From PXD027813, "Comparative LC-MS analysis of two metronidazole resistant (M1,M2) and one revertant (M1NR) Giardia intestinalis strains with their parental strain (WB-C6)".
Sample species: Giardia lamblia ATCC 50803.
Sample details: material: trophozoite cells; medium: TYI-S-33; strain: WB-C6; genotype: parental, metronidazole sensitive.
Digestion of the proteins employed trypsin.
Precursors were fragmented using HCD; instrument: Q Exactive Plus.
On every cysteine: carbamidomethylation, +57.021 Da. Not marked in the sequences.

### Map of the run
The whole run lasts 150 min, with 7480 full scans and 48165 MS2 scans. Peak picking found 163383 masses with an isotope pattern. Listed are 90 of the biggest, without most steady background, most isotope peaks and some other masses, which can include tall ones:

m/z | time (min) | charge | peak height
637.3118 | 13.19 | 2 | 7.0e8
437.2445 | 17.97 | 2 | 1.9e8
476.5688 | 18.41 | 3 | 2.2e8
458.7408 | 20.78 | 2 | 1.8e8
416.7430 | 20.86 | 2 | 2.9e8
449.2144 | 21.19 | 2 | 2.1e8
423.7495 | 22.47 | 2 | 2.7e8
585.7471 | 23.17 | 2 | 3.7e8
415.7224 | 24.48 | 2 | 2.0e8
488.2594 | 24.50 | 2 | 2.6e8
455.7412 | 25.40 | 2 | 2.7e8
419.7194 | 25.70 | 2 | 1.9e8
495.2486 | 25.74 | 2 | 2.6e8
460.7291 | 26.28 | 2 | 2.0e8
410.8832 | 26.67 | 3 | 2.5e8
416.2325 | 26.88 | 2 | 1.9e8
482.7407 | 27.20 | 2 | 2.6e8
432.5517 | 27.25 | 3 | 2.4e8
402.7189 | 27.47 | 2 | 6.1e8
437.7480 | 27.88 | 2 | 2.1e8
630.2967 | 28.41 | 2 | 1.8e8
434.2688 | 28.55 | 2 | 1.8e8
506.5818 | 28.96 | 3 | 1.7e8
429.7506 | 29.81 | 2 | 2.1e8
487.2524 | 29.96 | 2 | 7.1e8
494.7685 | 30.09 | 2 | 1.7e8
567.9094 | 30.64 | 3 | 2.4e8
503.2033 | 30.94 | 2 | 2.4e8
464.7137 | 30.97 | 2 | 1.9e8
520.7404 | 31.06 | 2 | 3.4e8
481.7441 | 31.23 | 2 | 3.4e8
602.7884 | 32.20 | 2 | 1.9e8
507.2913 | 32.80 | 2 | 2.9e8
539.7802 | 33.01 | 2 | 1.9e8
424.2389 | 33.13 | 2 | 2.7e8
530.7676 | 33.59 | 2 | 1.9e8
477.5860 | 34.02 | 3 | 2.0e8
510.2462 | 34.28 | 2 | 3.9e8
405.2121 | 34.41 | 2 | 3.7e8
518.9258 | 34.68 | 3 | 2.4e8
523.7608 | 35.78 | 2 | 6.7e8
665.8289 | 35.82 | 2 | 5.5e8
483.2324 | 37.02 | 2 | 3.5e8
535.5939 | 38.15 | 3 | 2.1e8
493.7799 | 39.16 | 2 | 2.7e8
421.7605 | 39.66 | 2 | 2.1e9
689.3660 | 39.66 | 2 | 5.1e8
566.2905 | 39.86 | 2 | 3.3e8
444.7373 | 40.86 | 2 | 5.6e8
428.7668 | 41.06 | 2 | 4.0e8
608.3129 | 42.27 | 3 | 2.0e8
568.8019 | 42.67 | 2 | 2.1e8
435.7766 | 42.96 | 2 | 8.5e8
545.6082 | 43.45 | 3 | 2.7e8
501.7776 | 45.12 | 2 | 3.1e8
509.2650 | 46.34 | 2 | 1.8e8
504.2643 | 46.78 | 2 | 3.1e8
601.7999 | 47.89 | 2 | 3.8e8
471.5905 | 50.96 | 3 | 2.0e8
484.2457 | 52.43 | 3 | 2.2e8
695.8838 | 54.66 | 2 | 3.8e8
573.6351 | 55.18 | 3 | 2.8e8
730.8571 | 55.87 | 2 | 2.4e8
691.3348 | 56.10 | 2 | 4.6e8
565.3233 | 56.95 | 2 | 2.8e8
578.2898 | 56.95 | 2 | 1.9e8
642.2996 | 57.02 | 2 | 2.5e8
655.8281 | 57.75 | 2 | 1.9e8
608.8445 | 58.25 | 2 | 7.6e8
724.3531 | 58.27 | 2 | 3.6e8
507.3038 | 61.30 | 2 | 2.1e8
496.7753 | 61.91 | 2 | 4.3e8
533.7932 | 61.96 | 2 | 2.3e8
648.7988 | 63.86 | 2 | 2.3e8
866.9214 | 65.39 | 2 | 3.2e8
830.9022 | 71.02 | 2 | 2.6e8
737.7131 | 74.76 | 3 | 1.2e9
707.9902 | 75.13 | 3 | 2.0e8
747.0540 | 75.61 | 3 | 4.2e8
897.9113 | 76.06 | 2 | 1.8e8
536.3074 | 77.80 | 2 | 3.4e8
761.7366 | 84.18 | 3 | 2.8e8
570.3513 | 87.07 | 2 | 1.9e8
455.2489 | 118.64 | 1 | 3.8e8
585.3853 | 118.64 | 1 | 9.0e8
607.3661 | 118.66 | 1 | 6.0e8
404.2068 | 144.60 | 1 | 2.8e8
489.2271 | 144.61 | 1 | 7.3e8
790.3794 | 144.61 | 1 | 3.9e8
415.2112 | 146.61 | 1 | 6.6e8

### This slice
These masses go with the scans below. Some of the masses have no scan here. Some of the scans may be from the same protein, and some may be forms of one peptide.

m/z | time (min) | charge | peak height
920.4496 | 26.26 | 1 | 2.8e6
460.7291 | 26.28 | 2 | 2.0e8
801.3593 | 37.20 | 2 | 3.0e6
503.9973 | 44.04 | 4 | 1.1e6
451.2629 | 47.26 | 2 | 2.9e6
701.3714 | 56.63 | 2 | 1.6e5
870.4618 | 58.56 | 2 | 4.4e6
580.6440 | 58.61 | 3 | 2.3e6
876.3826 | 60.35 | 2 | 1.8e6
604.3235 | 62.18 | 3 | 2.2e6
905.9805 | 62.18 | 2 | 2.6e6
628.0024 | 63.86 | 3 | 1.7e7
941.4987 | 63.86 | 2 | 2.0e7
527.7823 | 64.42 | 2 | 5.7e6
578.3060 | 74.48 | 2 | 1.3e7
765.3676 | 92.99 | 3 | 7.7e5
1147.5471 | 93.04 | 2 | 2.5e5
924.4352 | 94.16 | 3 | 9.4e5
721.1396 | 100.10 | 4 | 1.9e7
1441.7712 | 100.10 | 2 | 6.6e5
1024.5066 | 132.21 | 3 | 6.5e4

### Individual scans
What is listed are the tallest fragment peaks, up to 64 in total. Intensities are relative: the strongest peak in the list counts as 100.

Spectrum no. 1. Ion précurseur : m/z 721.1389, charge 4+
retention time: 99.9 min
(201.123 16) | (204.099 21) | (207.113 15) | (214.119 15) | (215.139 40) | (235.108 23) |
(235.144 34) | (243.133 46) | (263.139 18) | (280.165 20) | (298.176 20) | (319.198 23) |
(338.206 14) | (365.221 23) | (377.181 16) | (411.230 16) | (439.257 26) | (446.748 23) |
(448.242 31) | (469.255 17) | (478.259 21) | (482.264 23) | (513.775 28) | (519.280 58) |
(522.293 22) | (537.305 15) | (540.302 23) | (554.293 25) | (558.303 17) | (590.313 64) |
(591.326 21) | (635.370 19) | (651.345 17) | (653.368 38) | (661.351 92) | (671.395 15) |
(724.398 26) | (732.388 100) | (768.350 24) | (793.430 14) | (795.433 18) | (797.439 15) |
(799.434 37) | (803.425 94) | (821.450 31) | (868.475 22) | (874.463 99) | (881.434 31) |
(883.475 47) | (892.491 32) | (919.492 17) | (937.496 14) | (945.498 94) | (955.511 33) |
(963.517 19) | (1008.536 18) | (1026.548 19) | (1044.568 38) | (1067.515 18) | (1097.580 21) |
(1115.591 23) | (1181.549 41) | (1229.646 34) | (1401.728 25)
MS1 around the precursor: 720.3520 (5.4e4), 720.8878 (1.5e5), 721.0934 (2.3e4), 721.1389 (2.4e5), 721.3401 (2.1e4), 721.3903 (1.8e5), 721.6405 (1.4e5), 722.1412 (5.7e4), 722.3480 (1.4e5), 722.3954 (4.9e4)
Labelled peaks: 319.198 -> y3 +TAK, 448.242 -> y4 +E, 519.280 -> y5 +A, 590.313 -> y6 +A, 661.351 -> y7 +A, 732.388 -> y8 +A, 803.425 -> y9 +A, 874.463 -> y10 +A, 945.498 -> y11 +A, 1229.646 -> y15, 1401.728 -> y17 +TA, 799.434 -> y19++ +PV, 883.475 -> y21++ +PA, 243.133 -> b2 +EL, 671.395 -> b6, 1044.568 -> b11, 1115.591 -> b12 +A, 201.123 -> y2-NH3, 338.206 -> b3-H2O, 439.257 -> b4-H2O, 540.302 -> b5-H2O, 797.439 -> b8-H2O, 868.475 -> b9-H2O, 955.511 -> b10-H2O, 1026.548 -> b11-H2O, 1097.580 -> b12-H2O, 215.139 -> a2, 214.119 -> AAA internal, 280.165 -> PVT-H2O internal, 298.176 -> PVT internal, 537.305 -> PAPVTA internal
Proposed peptides:
  ELLTTLGSASAAPAPVTAGGAVAAAAAAAETAK isolated at M+1	almost certain, 99%
Protein: Ribosomal protein P1B (GL50803_0017337, A8BKF1)

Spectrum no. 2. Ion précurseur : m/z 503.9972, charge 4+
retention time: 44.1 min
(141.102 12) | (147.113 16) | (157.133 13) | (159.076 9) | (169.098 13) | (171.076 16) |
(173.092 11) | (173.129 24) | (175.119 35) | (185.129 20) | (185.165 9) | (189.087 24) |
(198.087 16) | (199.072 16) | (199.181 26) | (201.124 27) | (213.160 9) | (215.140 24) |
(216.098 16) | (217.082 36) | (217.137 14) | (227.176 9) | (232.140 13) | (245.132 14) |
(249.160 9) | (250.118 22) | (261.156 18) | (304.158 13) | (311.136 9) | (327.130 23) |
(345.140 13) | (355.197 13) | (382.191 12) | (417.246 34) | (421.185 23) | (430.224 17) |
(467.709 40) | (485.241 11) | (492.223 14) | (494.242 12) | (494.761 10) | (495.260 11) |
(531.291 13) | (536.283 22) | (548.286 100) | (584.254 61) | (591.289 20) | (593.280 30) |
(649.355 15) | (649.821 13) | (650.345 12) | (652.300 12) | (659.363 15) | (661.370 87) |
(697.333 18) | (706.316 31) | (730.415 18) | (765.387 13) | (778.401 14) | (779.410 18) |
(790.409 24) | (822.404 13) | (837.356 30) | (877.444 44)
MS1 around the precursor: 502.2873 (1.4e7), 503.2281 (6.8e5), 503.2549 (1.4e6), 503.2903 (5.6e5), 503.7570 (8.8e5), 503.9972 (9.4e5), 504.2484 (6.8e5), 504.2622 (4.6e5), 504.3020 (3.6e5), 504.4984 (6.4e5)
Labelled peaks: 147.113 -> y1 +K, 261.156 -> y2 +N, 421.185 -> y3 +C, 584.254 -> y4 +Y, 697.333 -> y5 +L, 245.132 -> b2 +IM, 382.191 -> b3 +H, 593.280 -> b12-H2O++, 649.821 -> b13-H2O++, 217.137 -> a2
Proposed peptides:
  IMHTPGHTPGSSLLYCNK	highly likely, 90%
Protein: Hydroxyacylglutathione hydrolase (GL50803_0015305, A8B798)

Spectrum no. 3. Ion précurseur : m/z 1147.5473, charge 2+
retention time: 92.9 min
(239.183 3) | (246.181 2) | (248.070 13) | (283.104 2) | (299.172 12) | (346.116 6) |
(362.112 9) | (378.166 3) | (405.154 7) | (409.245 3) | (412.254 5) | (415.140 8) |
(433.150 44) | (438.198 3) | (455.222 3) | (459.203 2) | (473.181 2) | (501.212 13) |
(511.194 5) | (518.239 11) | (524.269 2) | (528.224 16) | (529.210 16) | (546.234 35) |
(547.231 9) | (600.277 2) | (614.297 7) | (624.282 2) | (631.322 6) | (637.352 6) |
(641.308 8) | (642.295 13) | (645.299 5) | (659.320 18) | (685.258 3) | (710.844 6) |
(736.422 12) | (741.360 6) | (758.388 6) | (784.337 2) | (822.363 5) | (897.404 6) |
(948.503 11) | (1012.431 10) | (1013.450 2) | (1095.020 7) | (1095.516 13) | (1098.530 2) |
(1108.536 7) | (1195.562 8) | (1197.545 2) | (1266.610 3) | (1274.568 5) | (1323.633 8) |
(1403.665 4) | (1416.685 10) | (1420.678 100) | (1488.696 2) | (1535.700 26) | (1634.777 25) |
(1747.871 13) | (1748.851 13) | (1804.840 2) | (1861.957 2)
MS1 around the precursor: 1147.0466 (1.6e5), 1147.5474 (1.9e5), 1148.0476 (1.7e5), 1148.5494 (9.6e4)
Labelled peaks: 246.181 -> y2 +VK, 409.245 -> y3 +Y, 524.269 -> y4 +D, 637.352 -> y5 +L, 736.422 -> y6 +V, 948.503 -> y8 +PD, 1108.536 -> y9 +C, 1195.562 -> y10 +S, 1266.610 -> y11 +A, 1323.633 -> y12 +G, 1420.678 -> y13 +P, 710.844 -> y13++, 1535.700 -> y14 +D, 1634.777 -> y15 +V, 1747.871 -> y16 +I, 248.070 -> b2 +SC, 362.112 -> b3 +N, 433.150 -> b4 +A, 546.234 -> b5 +L, 659.320 -> b6 +I, 758.388 -> b7 +V, 1098.530 -> b11, 1403.665 -> y13-NH3, 1095.020 -> y20-NH3++, 415.140 -> b4-H2O, 528.224 -> b5-H2O, 529.210 -> b5-NH3, 641.308 -> b6-H2O, 642.295 -> b6-NH3, 741.360 -> b7-NH3, 405.154 -> a4, 518.239 -> a5, 631.322 -> a6, 299.172 -> NAL internal, 346.116 -> CNA internal, 378.166 -> DYV internal, 412.254 -> NALI internal, 459.203 -> CNAL internal, 473.181 -> PGASC internal, 1095.516 -> y20-NH3++ M+1
Proposed peptides:
  SCNALIVDPGASCPDVLDYVK isolated at M+1	almost certain, 99%
Protein: Hydroxyacylglutathione hydrolase (GL50803_0015305, A8B798)

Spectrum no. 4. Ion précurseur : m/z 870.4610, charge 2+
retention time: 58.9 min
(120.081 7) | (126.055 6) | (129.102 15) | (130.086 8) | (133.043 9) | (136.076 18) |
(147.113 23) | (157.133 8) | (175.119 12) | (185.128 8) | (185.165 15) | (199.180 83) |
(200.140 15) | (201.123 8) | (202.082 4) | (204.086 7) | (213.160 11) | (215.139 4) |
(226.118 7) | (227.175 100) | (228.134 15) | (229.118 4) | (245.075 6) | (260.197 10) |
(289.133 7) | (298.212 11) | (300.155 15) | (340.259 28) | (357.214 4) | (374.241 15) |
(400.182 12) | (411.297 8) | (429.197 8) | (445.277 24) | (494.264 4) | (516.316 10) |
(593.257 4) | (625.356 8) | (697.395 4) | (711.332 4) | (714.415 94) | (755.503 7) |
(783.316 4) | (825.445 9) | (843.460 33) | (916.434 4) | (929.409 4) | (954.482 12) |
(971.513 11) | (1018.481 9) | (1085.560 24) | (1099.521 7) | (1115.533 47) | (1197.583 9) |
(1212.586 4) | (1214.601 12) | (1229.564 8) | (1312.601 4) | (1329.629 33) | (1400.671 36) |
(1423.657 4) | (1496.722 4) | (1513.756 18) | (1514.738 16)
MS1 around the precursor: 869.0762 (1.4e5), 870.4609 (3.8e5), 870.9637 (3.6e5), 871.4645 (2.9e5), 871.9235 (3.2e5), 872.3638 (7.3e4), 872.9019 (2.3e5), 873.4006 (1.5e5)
Labelled peaks: 147.113 -> y1 +K, 260.197 -> y2 +L, 374.241 -> y3 +N, 445.277 -> y4 +A, 516.316 -> y5 +A, 714.415 -> y7 +PT, 843.460 -> y8 +E, 971.513 -> y9 +Q, 1085.560 -> y10 +N, 1214.601 -> y11 +E, 1329.629 -> y12 +D, 1400.671 -> y13 +A, 1513.756 -> y14 +L, 227.175 -> b2 +II, 340.259 -> b3 +L, 411.297 -> b4 +A, 129.102 -> y1-H2O, 130.086 -> y1-NH3, 357.214 -> y3-NH3, 697.395 -> y7-NH3, 825.445 -> y8-H2O, 954.482 -> y9-NH3, 1197.583 -> y11-NH3, 1312.601 -> y12-NH3, 1496.722 -> y14-NH3, 199.180 -> a2, 157.133 -> LA-CO internal, 185.128 -> LA internal, 200.140 -> NL-CO internal, 228.134 -> NL internal, 245.075 -> DE internal, 298.212 -> ILA internal, 300.155 -> LAD internal, 429.197 -> LADE internal
Proposed peptides:
  IILADENQEPTAANLK	almost certain, 99%
Protein: Ribosomal protein P1B (GL50803_0017337, A8BKF1)

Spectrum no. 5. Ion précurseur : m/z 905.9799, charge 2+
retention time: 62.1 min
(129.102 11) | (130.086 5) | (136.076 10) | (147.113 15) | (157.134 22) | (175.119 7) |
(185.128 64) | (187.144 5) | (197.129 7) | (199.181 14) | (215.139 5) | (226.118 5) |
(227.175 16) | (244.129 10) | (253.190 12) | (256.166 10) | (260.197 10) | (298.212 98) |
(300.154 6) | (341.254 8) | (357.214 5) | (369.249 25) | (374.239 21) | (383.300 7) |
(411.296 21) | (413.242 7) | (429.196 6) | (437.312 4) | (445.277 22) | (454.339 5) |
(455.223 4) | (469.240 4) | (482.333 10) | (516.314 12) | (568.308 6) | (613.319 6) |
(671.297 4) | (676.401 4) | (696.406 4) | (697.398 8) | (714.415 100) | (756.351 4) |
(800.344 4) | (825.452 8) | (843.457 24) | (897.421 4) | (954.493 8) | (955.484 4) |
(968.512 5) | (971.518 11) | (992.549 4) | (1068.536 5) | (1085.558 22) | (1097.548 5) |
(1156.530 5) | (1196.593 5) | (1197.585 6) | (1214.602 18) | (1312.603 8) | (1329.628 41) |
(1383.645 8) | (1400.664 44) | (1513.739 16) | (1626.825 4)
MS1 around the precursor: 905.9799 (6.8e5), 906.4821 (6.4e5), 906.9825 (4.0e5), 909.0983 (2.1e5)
Relative to scan 4, this peptide measures about 71.04 Da heavier. The peaks in common include scan 4's y7, y8, y9, y10, y11, y12, y13 and y14. Shifted by that mass: that scan's b2 to 298.212 (b3 here), b3 to 411.296 (b4 here), b4 to 482.333 (b5 here).
Labelled peaks: 147.113 -> y1 +K, 260.197 -> y2 +L, 374.239 -> y3 +N, 445.277 -> y4 +A, 516.314 -> y5 +A, 714.415 -> y7 +PT, 843.457 -> y8 +E, 971.518 -> y9 +Q, 1085.558 -> y10 +N, 1214.602 -> y11 +E, 1329.628 -> y12 +D, 1400.664 -> y13 +A, 1513.739 -> y14 +L, 1626.825 -> y15 +I, 185.128 -> b2 +AI, 298.212 -> b3 +I, 411.296 -> b4 +L, 482.333 -> b5 +A, 968.512 -> b9, 1097.548 -> b10 +E, 129.102 -> y1-H2O, 130.086 -> y1-NH3, 357.214 -> y3-NH3, 696.406 -> y7-H2O, 825.452 -> y8-H2O, 954.493 -> y9-NH3, 1068.536 -> y10-NH3, 1196.593 -> y11-H2O, 1197.585 -> y11-NH3, 1312.603 -> y12-NH3, 1383.645 -> y13-NH3, 157.134 -> a2, 383.300 -> a4, 454.339 -> a5, 199.181 -> II-CO internal, 226.118 -> TAA-H2O internal, 227.175 -> II internal, 244.129 -> TAA internal, 300.154 -> LAD internal, 413.242 -> ILAD internal, 429.196 -> LADE internal, 455.223 -> PTAAN internal, 568.308 -> PTAANL internal
Proposed peptides:
  AIILADENQEPTAANLK	almost certain, 99%
Protein: Ribosomal protein P1B (GL50803_0017337, A8BKF1)

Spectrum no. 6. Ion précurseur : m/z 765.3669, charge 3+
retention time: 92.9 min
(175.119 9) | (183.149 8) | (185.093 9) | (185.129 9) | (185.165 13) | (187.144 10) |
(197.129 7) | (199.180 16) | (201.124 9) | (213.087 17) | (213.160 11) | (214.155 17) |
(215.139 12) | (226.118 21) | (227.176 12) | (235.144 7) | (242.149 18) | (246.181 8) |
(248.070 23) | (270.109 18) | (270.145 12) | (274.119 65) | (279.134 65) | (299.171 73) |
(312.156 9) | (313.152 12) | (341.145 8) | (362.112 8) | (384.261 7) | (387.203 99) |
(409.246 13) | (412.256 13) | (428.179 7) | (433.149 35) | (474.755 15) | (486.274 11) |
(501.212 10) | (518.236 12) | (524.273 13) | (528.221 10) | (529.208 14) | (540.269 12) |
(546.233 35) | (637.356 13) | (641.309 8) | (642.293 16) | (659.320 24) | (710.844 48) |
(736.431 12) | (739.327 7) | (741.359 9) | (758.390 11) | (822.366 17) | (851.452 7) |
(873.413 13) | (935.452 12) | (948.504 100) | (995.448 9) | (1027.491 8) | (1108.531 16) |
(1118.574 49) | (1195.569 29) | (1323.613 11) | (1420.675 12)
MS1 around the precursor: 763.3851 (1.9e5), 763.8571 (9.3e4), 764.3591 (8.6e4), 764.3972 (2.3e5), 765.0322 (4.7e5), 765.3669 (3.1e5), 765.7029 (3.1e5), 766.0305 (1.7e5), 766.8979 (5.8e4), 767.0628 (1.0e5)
Labelled peaks: 246.181 -> y2 +VK, 409.246 -> y3 +Y, 524.273 -> y4 +D, 637.356 -> y5 +L, 736.431 -> y6 +V, 851.452 -> y7 +D, 948.504 -> y8 +P, 474.755 -> y8++, 1108.531 -> y9 +C, 1195.569 -> y10 +S, 1323.613 -> y12 +GA, 1420.675 -> y13 +P, 710.844 -> y13++, 248.070 -> b2 +SC, 362.112 -> b3 +N, 433.149 -> b4 +A, 546.233 -> b5 +L, 659.320 -> b6 +I, 758.390 -> b7 +V, 873.413 -> b8 +D, 1027.491 -> b10 +PG, 528.221 -> b5-H2O, 529.208 -> b5-NH3, 641.309 -> b6-H2O, 642.293 -> b6-NH3, 741.359 -> b7-NH3, 518.236 -> a5, 185.093 -> DP-CO internal, 185.129 -> AL internal, 185.165 -> IV-CO internal, 199.180 -> LI-CO internal, 213.087 -> DP internal, 213.160 -> IV internal, 226.118 -> PGA internal, 227.176 -> LI internal, 270.109 -> DPG internal, 299.171 -> NAL internal, 312.156 -> VDP internal, 313.152 -> PGAS internal, 341.145 -> DPGA internal, 412.256 -> NALI internal, 540.269 -> PDVLD internal
Proposed peptides:
  SCNALIVDPGASCPDVLDYVK isolated at M+1	almost certain, 99%
Protein: Hydroxyacylglutathione hydrolase (GL50803_0015305, A8B798)

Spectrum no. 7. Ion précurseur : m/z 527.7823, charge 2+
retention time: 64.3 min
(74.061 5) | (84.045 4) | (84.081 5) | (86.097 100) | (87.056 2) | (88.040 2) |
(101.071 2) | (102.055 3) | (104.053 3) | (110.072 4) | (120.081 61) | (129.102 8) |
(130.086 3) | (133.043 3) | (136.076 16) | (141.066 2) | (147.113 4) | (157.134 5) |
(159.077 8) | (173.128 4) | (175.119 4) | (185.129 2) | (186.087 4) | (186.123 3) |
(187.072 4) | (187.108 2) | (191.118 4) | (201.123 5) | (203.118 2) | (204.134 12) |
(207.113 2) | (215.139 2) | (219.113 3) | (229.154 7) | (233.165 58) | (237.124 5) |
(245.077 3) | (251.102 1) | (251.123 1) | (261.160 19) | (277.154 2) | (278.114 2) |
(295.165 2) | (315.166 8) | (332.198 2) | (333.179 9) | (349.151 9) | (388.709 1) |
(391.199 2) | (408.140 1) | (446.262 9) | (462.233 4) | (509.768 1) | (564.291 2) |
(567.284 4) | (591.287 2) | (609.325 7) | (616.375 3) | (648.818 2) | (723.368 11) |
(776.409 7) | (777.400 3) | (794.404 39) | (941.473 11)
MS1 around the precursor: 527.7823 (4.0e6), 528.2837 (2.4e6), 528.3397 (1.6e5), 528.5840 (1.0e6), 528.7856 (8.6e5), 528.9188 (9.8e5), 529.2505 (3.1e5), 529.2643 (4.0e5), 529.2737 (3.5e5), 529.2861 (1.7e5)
Labelled peaks: 147.113 -> y1 +K, 204.134 -> y2 +G, 333.179 -> y3 +E, 446.262 -> y4 +L, 609.325 -> y5 +Y, 723.368 -> y6 +N, 794.404 -> y7 +A, 941.473 -> y8 +F, 261.160 -> b2 +LF, 332.198 -> b3 +A, 129.102 -> y1-H2O, 130.086 -> y1-NH3, 186.123 -> y2-H2O, 187.108 -> y2-NH3, 315.166 -> y3-H2O, 462.233 -> y8-H2O++, 591.287 -> b5-H2O, 233.165 -> a2, 159.077 -> EG-CO internal, 186.087 -> AN internal, 187.072 -> EG internal, 191.118 -> FA-CO internal, 219.113 -> FA internal, 277.154 -> YL internal, 278.114 -> NY internal, 349.151 -> ANY internal, 391.199 -> NYL internal, 84.045 -> imm(E-H2O), 84.081 -> imm(K-NH3), 86.097 -> imm(L/I), 87.056 -> imm(N), 102.055 -> imm(E), 120.081 -> imm(F), 136.076 -> imm(Y)
Proposed peptides:
  LFANYLEGK	almost certain, 99%
Protein: Ribosomal protein P1B (GL50803_0017337, A8BKF1)

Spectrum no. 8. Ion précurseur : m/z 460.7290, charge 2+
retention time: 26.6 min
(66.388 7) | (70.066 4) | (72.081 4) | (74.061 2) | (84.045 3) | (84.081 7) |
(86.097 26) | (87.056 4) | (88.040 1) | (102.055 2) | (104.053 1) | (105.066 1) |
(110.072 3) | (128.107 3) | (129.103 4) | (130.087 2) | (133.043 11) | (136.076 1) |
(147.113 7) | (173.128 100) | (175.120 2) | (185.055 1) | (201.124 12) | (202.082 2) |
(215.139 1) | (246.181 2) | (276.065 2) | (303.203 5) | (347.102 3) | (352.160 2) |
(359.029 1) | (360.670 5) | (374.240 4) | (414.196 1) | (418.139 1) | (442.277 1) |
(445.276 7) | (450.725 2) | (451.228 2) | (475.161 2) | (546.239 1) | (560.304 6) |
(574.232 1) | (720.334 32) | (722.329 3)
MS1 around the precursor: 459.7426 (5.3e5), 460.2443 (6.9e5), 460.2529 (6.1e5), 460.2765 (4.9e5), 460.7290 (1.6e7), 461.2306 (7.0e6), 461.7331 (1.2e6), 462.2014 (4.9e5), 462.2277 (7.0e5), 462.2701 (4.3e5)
Labelled peaks: 147.113 -> y1 +K, 246.181 -> y2 +V, 303.203 -> y3 +G, 374.240 -> y4 +A, 445.276 -> y5 +A, 560.304 -> y6 +D, 720.334 -> y7 +C, 360.670 -> y7++, 201.124 -> b2 +SI, 129.103 -> y1-H2O, 130.087 -> y1-NH3, 352.160 -> y7-NH3++, 173.128 -> a2, 276.065 -> CD internal, 347.102 -> CDA internal, 418.139 -> CDAA internal, 72.081 -> imm(V), 84.081 -> imm(K-NH3), 86.097 -> imm(L/I), 88.040 -> imm(D), 133.043 -> imm(C(cam))
Proposed peptides:
  SICDAAGVK	almost certain, 99%
Protein: Ribosomal protein P1B (GL50803_0017337, A8BKF1)

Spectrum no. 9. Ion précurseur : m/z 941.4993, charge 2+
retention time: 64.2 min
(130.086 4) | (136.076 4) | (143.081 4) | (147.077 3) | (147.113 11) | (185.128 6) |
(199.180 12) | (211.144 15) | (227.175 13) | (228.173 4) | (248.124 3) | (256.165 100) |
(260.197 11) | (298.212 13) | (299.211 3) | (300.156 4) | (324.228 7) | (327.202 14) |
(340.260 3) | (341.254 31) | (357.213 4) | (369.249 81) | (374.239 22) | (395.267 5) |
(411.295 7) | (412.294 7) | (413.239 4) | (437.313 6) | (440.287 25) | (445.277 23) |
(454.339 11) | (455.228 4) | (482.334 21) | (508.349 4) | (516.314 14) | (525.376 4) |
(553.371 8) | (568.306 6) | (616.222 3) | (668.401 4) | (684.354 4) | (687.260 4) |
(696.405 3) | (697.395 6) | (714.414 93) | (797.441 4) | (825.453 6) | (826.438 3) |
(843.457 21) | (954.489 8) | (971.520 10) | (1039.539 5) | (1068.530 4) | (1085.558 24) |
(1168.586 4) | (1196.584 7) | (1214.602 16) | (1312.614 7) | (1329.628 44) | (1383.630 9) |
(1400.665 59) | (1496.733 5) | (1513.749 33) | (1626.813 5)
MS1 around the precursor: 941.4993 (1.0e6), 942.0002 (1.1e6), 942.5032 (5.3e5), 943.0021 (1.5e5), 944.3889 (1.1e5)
Relative to scan 5, this peptide measures about 71.04 Da heavier. The peaks in common include that scan's y7, y8, y9, y10, y11, y12, y13 and y14. Moved by the same mass: scan 5's b2 to 256.165 (b3 here), b3 to 369.249 (b4 here), b4 to 482.334 (b5 here), b5 to 553.371 (b6 here), b9 to 1039.539 (b10 here).
Labelled peaks: 147.113 -> y1 +K, 260.197 -> y2 +L, 374.239 -> y3 +N, 445.277 -> y4 +A, 516.314 -> y5 +A, 714.414 -> y7 +PT, 843.457 -> y8 +E, 971.520 -> y9 +Q, 1085.558 -> y10 +N, 1214.602 -> y11 +E, 1329.628 -> y12 +D, 1400.665 -> y13 +A, 1513.749 -> y14 +L, 143.081 -> b2 +AA, 256.165 -> b3 +I, 369.249 -> b4 +I, 482.334 -> b5 +L, 553.371 -> b6 +A, 668.401 -> b7 +D, 797.441 -> b8 +E, 1039.539 -> b10 +NQ, 1168.586 -> b11 +E, 130.086 -> y1-NH3, 357.213 -> y3-NH3, 696.405 -> y7-H2O, 825.453 -> y8-H2O, 826.438 -> y8-NH3, 954.489 -> y9-NH3, 1068.530 -> y10-NH3, 1196.584 -> y11-H2O, 1383.630 -> y13-NH3, 1496.733 -> y14-NH3, 228.173 -> a3, 341.254 -> a4, 454.339 -> a5, 525.376 -> a6, 185.128 -> AI internal, 199.180 -> II-CO internal, 227.175 -> II internal, 298.212 -> AII internal, 300.156 -> LAD internal, 340.260 -> IIL internal, 411.295 -> AIIL internal, 413.239 -> ILAD internal, 455.228 -> PTAAN internal, 568.306 -> PTAANL internal
Proposed peptides:
  AAIILADENQEPTAANLK	almost certain, 99%
Protein: Ribosomal protein P1B (GL50803_0017337, A8BKF1)

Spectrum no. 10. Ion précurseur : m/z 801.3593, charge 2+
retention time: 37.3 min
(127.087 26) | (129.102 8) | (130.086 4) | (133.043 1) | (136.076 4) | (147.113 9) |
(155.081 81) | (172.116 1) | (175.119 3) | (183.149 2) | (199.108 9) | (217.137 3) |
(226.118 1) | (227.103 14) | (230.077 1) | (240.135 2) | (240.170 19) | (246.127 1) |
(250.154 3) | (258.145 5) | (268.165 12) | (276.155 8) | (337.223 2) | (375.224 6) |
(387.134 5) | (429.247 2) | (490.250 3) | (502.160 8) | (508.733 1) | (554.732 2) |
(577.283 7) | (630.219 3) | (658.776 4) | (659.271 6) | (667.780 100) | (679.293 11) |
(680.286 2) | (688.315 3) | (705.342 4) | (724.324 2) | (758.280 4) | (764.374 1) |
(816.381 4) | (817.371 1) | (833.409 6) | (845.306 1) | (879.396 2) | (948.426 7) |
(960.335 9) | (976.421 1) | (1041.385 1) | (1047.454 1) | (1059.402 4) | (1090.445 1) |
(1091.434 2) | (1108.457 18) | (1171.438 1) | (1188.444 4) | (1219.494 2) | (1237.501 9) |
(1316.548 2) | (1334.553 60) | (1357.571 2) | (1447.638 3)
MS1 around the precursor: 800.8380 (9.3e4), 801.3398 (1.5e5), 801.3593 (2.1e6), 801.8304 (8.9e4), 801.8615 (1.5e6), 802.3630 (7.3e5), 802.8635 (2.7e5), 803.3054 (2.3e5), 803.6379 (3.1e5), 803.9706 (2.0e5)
Labelled peaks: 147.113 -> y1 +K, 276.155 -> y2 +E, 375.224 -> y3 +V, 490.250 -> y4 +D, 577.283 -> y5 +S, 705.342 -> y6 +Q, 948.426 -> y8 +DQ, 1108.457 -> y9 +C, 554.732 -> y9++, 1237.501 -> y10 +E, 1334.553 -> y11 +P, 667.780 -> y11++, 1447.638 -> y12 +I, 724.324 -> y12++, 155.081 -> b2 +GP, 268.165 -> b3 +I, 129.102 -> y1-H2O, 130.086 -> y1-NH3, 258.145 -> y2-H2O, 688.315 -> y6-NH3, 1090.445 -> y9-H2O, 1091.434 -> y9-NH3, 1219.494 -> y10-H2O, 1316.548 -> y11-H2O, 658.776 -> y11-H2O++, 659.271 -> y11-NH3++, 250.154 -> b3-H2O, 127.087 -> a2, 240.170 -> a3, 199.108 -> PE-CO internal, 227.103 -> PE internal, 387.134 -> PEC internal, 502.160 -> PECD internal, 630.219 -> PECDQ internal, 758.280 -> PECDQQ internal, 133.043 -> imm(C(cam))
Proposed peptides:
  GPIPECDQQSDVEK	almost certain, 99%
Protein: Rab GDP dissociation inhibitor (GL50803_0011495, A8BGT6)

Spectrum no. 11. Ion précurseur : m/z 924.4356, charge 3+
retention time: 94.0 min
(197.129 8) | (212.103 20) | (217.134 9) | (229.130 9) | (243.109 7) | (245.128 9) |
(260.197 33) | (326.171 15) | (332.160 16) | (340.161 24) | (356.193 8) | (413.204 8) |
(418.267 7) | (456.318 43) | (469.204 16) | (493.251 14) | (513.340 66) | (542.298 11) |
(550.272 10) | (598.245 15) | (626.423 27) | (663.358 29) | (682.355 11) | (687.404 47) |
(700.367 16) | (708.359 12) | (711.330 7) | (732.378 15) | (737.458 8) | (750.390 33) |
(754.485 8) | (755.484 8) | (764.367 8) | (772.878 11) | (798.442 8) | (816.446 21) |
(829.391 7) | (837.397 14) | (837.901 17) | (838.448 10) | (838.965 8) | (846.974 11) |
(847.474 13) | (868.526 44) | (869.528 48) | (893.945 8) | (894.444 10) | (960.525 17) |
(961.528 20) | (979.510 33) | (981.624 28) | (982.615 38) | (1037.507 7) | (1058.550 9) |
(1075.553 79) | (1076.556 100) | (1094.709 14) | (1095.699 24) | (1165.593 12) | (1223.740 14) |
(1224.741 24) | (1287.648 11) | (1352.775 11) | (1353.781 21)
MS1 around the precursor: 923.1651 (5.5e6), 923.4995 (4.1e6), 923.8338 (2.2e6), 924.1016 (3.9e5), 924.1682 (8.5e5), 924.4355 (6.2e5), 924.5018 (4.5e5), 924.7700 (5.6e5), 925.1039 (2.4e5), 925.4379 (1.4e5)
Labelled peaks: nothing assigned
Proposed peptides: no confident match

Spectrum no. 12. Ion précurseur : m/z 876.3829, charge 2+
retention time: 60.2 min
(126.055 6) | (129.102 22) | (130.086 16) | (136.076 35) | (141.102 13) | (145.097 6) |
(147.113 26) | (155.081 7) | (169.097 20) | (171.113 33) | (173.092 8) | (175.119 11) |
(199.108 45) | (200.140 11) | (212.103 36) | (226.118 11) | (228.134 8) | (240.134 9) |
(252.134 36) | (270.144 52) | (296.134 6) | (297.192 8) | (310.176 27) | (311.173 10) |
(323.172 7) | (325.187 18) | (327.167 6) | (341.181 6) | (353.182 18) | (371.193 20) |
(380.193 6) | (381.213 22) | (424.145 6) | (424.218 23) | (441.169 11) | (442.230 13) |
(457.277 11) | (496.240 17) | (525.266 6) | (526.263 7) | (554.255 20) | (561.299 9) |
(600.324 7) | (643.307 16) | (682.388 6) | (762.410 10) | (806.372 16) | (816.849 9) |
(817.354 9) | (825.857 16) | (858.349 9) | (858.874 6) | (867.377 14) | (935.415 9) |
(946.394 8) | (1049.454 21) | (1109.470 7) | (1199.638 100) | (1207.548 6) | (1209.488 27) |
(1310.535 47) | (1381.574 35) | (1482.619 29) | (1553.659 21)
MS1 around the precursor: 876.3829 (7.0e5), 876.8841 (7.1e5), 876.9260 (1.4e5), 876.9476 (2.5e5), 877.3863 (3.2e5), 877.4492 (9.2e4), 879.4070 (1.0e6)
Labelled peaks: 147.113 -> y1 +K, 310.176 -> y2 +Y, 381.213 -> y3 +A, 496.240 -> y4 +D, 643.307 -> y5 +F, 806.372 -> y6 +Y, 935.415 -> y7 +E, 1049.454 -> y8 +N, 1209.488 -> y9 +C, 1310.535 -> y10 +T, 1381.574 -> y11 +A, 1482.619 -> y12 +T, 1553.659 -> y13 +A, 825.857 -> y14++ +P, 199.108 -> b2 +TP, 270.144 -> b3 +A, 371.193 -> b4 +T, 442.230 -> b5 +A, 817.354 -> b8 +TCN, 946.394 -> b9 +E, 129.102 -> y1-H2O, 130.086 -> y1-NH3, 816.849 -> y14-H2O++, 252.134 -> b3-H2O, 353.182 -> b4-H2O, 424.218 -> b5-H2O, 525.266 -> b6-H2O, 171.113 -> a2, 867.377 -> p-H2O++, 141.102 -> PA-CO internal, 145.097 -> AT-CO internal, 155.081 -> AT-H2O internal, 169.097 -> PA internal, 173.092 -> AT internal, 341.181 -> PATA internal, 136.076 -> imm(Y)
Proposed peptides:
  TPATATCNEYFDAYK	almost certain, 99%
Protein: Rab GDP dissociation inhibitor (GL50803_0011495, A8BGT6)

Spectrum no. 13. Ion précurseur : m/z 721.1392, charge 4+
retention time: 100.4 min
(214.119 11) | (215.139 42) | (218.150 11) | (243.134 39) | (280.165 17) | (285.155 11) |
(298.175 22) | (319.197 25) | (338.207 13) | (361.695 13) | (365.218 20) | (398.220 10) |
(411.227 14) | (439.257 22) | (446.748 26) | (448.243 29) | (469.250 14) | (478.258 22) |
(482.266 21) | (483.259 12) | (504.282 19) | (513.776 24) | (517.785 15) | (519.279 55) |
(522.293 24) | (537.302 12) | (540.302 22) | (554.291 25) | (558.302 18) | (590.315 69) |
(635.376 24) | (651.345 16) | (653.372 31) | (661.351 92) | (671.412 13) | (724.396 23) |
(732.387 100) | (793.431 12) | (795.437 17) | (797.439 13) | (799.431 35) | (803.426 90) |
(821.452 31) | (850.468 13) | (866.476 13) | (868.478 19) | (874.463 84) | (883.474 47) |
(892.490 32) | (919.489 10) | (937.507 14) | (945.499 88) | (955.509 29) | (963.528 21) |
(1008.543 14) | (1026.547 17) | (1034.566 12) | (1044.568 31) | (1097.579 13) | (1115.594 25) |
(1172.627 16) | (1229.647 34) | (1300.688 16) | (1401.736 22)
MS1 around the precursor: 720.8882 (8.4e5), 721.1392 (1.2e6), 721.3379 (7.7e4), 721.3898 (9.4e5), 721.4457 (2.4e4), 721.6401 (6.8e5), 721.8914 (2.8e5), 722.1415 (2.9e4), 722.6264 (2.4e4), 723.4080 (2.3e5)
Labelled peaks: 218.150 -> y2 +AK, 319.197 -> y3 +T, 448.243 -> y4 +E, 519.279 -> y5 +A, 590.315 -> y6 +A, 661.351 -> y7 +A, 732.387 -> y8 +A, 803.426 -> y9 +A, 874.463 -> y10 +A, 945.499 -> y11 +A, 1172.627 -> y14 +GAV, 1229.647 -> y15 +G, 1300.688 -> y16 +A, 1401.736 -> y17 +T, 799.431 -> y19++ +PV, 883.474 -> y21++ +PA, 243.134 -> b2 +EL, 1044.568 -> b11, 1115.594 -> b12 +A, 338.207 -> b3-H2O, 439.257 -> b4-H2O, 540.302 -> b5-H2O, 797.439 -> b8-H2O, 868.478 -> b9-H2O, 955.509 -> b10-H2O, 1026.547 -> b11-H2O, 1097.579 -> b12-H2O, 215.139 -> a2, 214.119 -> AAA internal, 280.165 -> PVT-H2O internal, 285.155 -> GGAV internal, 298.175 -> PVT internal, 365.218 -> PAPV internal, 483.259 -> PVTAGG internal, 537.302 -> PAPVTA internal
Proposed peptides:
  ELLTTLGSASAAPAPVTAGGAVAAAAAAAETAK isolated at M+1	almost certain, 98%
Protein: Ribosomal protein P1B (GL50803_0017337, A8BKF1)

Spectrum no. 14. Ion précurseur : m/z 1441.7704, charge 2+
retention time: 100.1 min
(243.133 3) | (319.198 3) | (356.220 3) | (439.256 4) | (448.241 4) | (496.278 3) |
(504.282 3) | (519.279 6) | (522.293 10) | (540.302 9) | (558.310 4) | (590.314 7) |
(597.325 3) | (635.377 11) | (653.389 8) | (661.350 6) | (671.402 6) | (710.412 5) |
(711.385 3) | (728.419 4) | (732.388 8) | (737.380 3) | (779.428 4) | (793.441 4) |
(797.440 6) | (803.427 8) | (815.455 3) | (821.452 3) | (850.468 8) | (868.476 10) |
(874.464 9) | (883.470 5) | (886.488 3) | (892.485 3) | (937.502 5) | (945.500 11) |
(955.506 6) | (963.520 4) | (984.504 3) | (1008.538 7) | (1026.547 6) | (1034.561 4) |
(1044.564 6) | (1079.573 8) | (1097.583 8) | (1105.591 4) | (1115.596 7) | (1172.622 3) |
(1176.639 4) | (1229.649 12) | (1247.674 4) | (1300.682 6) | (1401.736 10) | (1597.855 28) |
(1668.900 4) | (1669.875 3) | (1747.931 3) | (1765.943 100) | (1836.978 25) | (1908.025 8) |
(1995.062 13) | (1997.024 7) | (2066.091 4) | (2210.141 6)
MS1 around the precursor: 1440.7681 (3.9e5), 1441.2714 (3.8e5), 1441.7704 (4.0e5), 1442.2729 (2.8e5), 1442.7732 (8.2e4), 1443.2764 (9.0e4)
Labelled peaks: 319.198 -> y3 +TAK, 448.241 -> y4 +E, 519.279 -> y5 +A, 590.314 -> y6 +A, 661.350 -> y7 +A, 732.388 -> y8 +A, 803.427 -> y9 +A, 874.464 -> y10 +A, 945.500 -> y11 +A, 1172.622 -> y14 +GAV, 1229.649 -> y15 +G, 1300.682 -> y16 +A, 1401.736 -> y17 +T, 1597.855 -> y19 +PV, 1668.900 -> y20 +A, 883.470 -> y21++ +P, 1908.025 -> y23 +AA, 1995.062 -> y24 +S, 2066.091 -> y25 +A, 2210.141 -> y27 +GS, 1105.591 -> y27++, 243.133 -> b2 +EL, 356.220 -> b3 +L, 558.310 -> b5 +TT, 671.402 -> b6 +L, 728.419 -> b7 +G, 815.455 -> b8 +S, 886.488 -> b9 +A, 1044.564 -> b11 +SA, 1115.596 -> b12 +A, 1765.943 -> b20, 1836.978 -> b21 +A, 439.256 -> b4-H2O, 540.302 -> b5-H2O, 653.389 -> b6-H2O, 710.412 -> b7-H2O, 797.440 -> b8-H2O, 868.476 -> b9-H2O, 955.506 -> b10-H2O, 1026.547 -> b11-H2O, 1097.583 -> b12-H2O, 1747.931 -> b20-H2O
Proposed peptides:
  ELLTTLGSASAAPAPVTAGGAVAAAAAAAETAK isolated at M+2	almost certain, 99%
Protein: Ribosomal protein P1B (GL50803_0017337, A8BKF1)

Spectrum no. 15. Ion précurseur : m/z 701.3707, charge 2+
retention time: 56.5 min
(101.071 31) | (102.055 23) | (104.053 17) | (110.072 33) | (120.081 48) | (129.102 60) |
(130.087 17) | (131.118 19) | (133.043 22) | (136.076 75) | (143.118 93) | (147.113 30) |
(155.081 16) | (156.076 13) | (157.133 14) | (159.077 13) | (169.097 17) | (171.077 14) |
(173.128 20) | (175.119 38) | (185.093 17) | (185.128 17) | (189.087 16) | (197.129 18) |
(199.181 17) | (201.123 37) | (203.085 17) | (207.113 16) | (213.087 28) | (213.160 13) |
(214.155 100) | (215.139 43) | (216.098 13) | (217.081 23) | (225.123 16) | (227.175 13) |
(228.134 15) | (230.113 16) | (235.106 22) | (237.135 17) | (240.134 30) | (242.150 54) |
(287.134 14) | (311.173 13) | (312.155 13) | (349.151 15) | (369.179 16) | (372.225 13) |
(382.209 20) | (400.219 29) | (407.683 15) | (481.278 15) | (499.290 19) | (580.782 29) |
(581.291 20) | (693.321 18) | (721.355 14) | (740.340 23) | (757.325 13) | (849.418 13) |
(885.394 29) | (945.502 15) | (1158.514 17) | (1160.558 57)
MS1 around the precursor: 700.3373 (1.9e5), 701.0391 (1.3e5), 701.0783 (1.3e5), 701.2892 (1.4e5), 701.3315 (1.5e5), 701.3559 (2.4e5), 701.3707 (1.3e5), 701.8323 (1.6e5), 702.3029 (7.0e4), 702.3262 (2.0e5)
Labelled peaks: 147.113 -> y1 +K, 945.502 -> y11, 230.113 -> b3 +TAG, 287.134 -> b4 +G, 129.102 -> y1-H2O, 130.087 -> y1-NH3, 201.123 -> y2-NH3, 155.081 -> b2-H2O, 102.055 -> imm(E)
Proposed peptides:
  TAGGAVAAAAAAAETAK	about even, 45%
  another sequence or form	about even, 55%
Protein: Ribosomal protein P1B (GL50803_0017337, A8BKF1), if the peptide is right

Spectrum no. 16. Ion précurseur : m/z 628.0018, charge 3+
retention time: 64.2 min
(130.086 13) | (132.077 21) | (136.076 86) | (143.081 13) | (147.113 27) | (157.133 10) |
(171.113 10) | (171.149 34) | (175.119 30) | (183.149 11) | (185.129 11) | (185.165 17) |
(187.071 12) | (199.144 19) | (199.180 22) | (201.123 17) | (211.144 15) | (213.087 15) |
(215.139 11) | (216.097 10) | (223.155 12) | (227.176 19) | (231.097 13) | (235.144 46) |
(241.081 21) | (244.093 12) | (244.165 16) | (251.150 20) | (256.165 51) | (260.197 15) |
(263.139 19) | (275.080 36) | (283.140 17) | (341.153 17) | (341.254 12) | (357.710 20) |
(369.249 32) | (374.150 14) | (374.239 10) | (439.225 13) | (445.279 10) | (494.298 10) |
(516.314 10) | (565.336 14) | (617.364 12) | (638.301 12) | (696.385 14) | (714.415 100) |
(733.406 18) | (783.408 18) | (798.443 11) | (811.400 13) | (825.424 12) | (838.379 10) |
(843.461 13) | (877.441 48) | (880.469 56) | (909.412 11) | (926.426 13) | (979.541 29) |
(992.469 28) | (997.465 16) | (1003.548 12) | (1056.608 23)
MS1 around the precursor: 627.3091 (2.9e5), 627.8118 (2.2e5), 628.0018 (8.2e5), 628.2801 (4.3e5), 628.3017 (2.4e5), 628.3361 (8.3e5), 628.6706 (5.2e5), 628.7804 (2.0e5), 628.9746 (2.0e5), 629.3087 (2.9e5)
Same neutral mass as scan 9, in a different charge state and at about the same time. Shared peaks include scan 9's b4, y1, y2, y3, y4, y5, y7 and y8.
Labelled peaks: 147.113 -> y1 +K, 260.197 -> y2 +L, 374.239 -> y3 +N, 445.279 -> y4 +A, 516.314 -> y5 +A, 617.364 -> y6 +T, 714.415 -> y7 +P, 357.710 -> y7++, 843.461 -> y8 +E, 143.081 -> b2 +AA, 256.165 -> b3 +I, 369.249 -> b4 +I, 130.086 -> y1-NH3, 341.254 -> a4
Proposed peptides:
  AAIILADENQEPTAANLK	almost certain, 99%
Protein: Ribosomal protein P1B (GL50803_0017337, A8BKF1)

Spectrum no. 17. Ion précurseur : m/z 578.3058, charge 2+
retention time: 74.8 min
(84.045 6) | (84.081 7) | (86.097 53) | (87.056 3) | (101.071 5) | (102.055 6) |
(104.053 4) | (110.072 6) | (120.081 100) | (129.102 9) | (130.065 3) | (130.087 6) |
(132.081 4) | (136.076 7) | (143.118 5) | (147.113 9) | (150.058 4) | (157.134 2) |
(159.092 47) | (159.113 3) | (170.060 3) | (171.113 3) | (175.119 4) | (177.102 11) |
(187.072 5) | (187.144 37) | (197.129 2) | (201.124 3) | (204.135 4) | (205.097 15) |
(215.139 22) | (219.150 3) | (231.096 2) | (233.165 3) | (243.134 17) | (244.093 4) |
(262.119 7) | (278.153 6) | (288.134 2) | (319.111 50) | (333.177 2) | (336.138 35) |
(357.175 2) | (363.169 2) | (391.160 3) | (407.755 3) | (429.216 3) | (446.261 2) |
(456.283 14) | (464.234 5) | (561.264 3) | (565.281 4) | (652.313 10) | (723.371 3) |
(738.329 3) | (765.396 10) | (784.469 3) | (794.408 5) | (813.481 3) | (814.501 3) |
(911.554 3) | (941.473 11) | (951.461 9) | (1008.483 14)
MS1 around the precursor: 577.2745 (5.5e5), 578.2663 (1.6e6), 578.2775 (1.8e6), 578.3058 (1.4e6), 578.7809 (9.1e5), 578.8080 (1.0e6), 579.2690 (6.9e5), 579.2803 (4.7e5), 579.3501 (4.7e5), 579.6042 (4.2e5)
Compared with scan 7, the neutral mass is about 101.05 Da heavier. The peaks in common include scan 7's y1, y2, y3, y4, y6, y7 and y8.
Labelled peaks: 147.113 -> y1 +K, 204.135 -> y2 +G, 333.177 -> y3 +E, 446.261 -> y4 +L, 723.371 -> y6 +NY, 794.408 -> y7 +A, 941.473 -> y8 +F, 215.139 -> b2 +TL, 129.102 -> y1-H2O, 130.087 -> y1-NH3, 197.129 -> b2-H2O, 187.144 -> a2, 187.072 -> EG internal, 243.134 -> LE internal, 84.045 -> imm(E-H2O), 84.081 -> imm(K-NH3), 86.097 -> imm(L/I), 87.056 -> imm(N), 102.055 -> imm(E), 120.081 -> imm(F), 136.076 -> imm(Y)
Proposed peptides:
  TLFANYLEGK	highly likely, 90%
Protein: Ribosomal protein P1B (GL50803_0017337, A8BKF1)

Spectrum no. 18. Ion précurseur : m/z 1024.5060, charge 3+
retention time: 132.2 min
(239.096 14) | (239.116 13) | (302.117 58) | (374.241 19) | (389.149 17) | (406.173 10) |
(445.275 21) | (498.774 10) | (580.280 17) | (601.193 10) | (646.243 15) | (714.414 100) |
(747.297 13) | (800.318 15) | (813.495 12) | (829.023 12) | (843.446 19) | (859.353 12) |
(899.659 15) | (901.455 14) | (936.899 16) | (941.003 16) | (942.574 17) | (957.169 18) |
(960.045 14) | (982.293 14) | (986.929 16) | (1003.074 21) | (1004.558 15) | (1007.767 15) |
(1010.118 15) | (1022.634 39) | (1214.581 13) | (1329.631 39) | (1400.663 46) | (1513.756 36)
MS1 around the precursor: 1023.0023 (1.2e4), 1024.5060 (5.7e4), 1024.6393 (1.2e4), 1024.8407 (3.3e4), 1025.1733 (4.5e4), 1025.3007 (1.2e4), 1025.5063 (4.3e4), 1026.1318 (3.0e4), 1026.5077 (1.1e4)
Against scan 9, this peptide measures about 1189.51 Da heavier. Shared peaks include that scan's y3, y4, y7, y8, y11, y12, y13 and y14.
Labelled peaks: 374.241 -> y3 +NLK, 445.275 -> y4 +A, 714.414 -> y7 +PTA, 843.446 -> y8 +E, 1214.581 -> y11 +ENQ, 1329.631 -> y12 +D, 1400.663 -> y13 +A, 1513.756 -> y14 +L, 302.117 -> b2 +[+42.0106]-MQ, 389.149 -> b3 +S, 646.243 -> b5 +QE, 747.297 -> b6 +T, 800.318 -> b7-H2O
Proposed peptides:
  [+42.0106]-MQSQETACVLAAIILADENQEPTAANLK	highly likely, 90%
Protein: Ribosomal protein P1B (GL50803_0017337, A8BKF1)

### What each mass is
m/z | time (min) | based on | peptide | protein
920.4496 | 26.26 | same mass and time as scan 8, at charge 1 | SICDAAGVK | Ribosomal protein P1B (A8BKF1)
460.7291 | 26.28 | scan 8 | SICDAAGVK | Ribosomal protein P1B (A8BKF1)
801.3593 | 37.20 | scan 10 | GPIPECDQQSDVEK | Rab GDP dissociation inhibitor (A8BGT6)
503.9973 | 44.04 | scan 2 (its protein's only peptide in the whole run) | IMHTPGHTPGSSLLYCNK | Hydroxyacylglutathione hydrolase (A8B798) (rests on one peptide)
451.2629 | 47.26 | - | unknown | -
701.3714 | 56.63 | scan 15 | TAGGAVAAAAAAAETAK (only a guess) | Ribosomal protein P1B (A8BKF1), if the peptide is right
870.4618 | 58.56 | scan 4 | IILADENQEPTAANLK | Ribosomal protein P1B (A8BKF1)
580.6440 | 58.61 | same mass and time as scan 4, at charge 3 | IILADENQEPTAANLK | Ribosomal protein P1B (A8BKF1)
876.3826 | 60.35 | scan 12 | TPATATCNEYFDAYK | Rab GDP dissociation inhibitor (A8BGT6)
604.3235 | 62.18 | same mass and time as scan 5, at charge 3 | AIILADENQEPTAANLK | Ribosomal protein P1B (A8BKF1)
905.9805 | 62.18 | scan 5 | AIILADENQEPTAANLK | Ribosomal protein P1B (A8BKF1)
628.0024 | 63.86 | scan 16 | AAIILADENQEPTAANLK | Ribosomal protein P1B (A8BKF1)
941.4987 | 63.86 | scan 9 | AAIILADENQEPTAANLK | Ribosomal protein P1B (A8BKF1)
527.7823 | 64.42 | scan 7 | LFANYLEGK | Ribosomal protein P1B (A8BKF1)
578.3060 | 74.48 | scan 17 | TLFANYLEGK | Ribosomal protein P1B (A8BKF1)
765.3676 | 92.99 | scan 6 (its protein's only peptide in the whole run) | SCNALIVDPGASCPDVLDYVK isolated at M+1 | Hydroxyacylglutathione hydrolase (A8B798) (rests on one peptide)
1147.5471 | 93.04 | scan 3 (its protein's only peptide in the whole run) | SCNALIVDPGASCPDVLDYVK isolated at M+1 | Hydroxyacylglutathione hydrolase (A8B798) (rests on one peptide)
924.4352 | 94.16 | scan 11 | unknown | -
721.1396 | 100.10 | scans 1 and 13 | ELLTTLGSASAAPAPVTAGGAVAAAAAAAETAK isolated at M+1 | Ribosomal protein P1B (A8BKF1)
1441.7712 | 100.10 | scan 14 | ELLTTLGSASAAPAPVTAGGAVAAAAAAAETAK isolated at M+2 | Ribosomal protein P1B (A8BKF1)
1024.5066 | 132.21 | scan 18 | [+42.0106]-MQSQETACVLAAIILADENQEPTAANLK | Ribosomal protein P1B (A8BKF1)

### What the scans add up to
- Scans 1, 4, 5, 7, 8, 9, 13, 14, 16, 17 and 18: 8 peptides of Ribosomal protein P1B (GL50803_0017337, A8BKF1). These scans cover residues 1-37, 44-53 and 57-89 of its 118 residues. Scan 15 may belong here too.
- Scans 2, 3 and 6: 2 peptides of Hydroxyacylglutathione hydrolase (GL50803_0015305, A8B798). These scans cover residues 25-45 and 138-155 of its 224 residues.
- Scans 10 and 12: 2 peptides of Rab GDP dissociation inhibitor (GL50803_0011495, A8BGT6). These scans cover residues 169-183 and 314-327 of its 471 residues.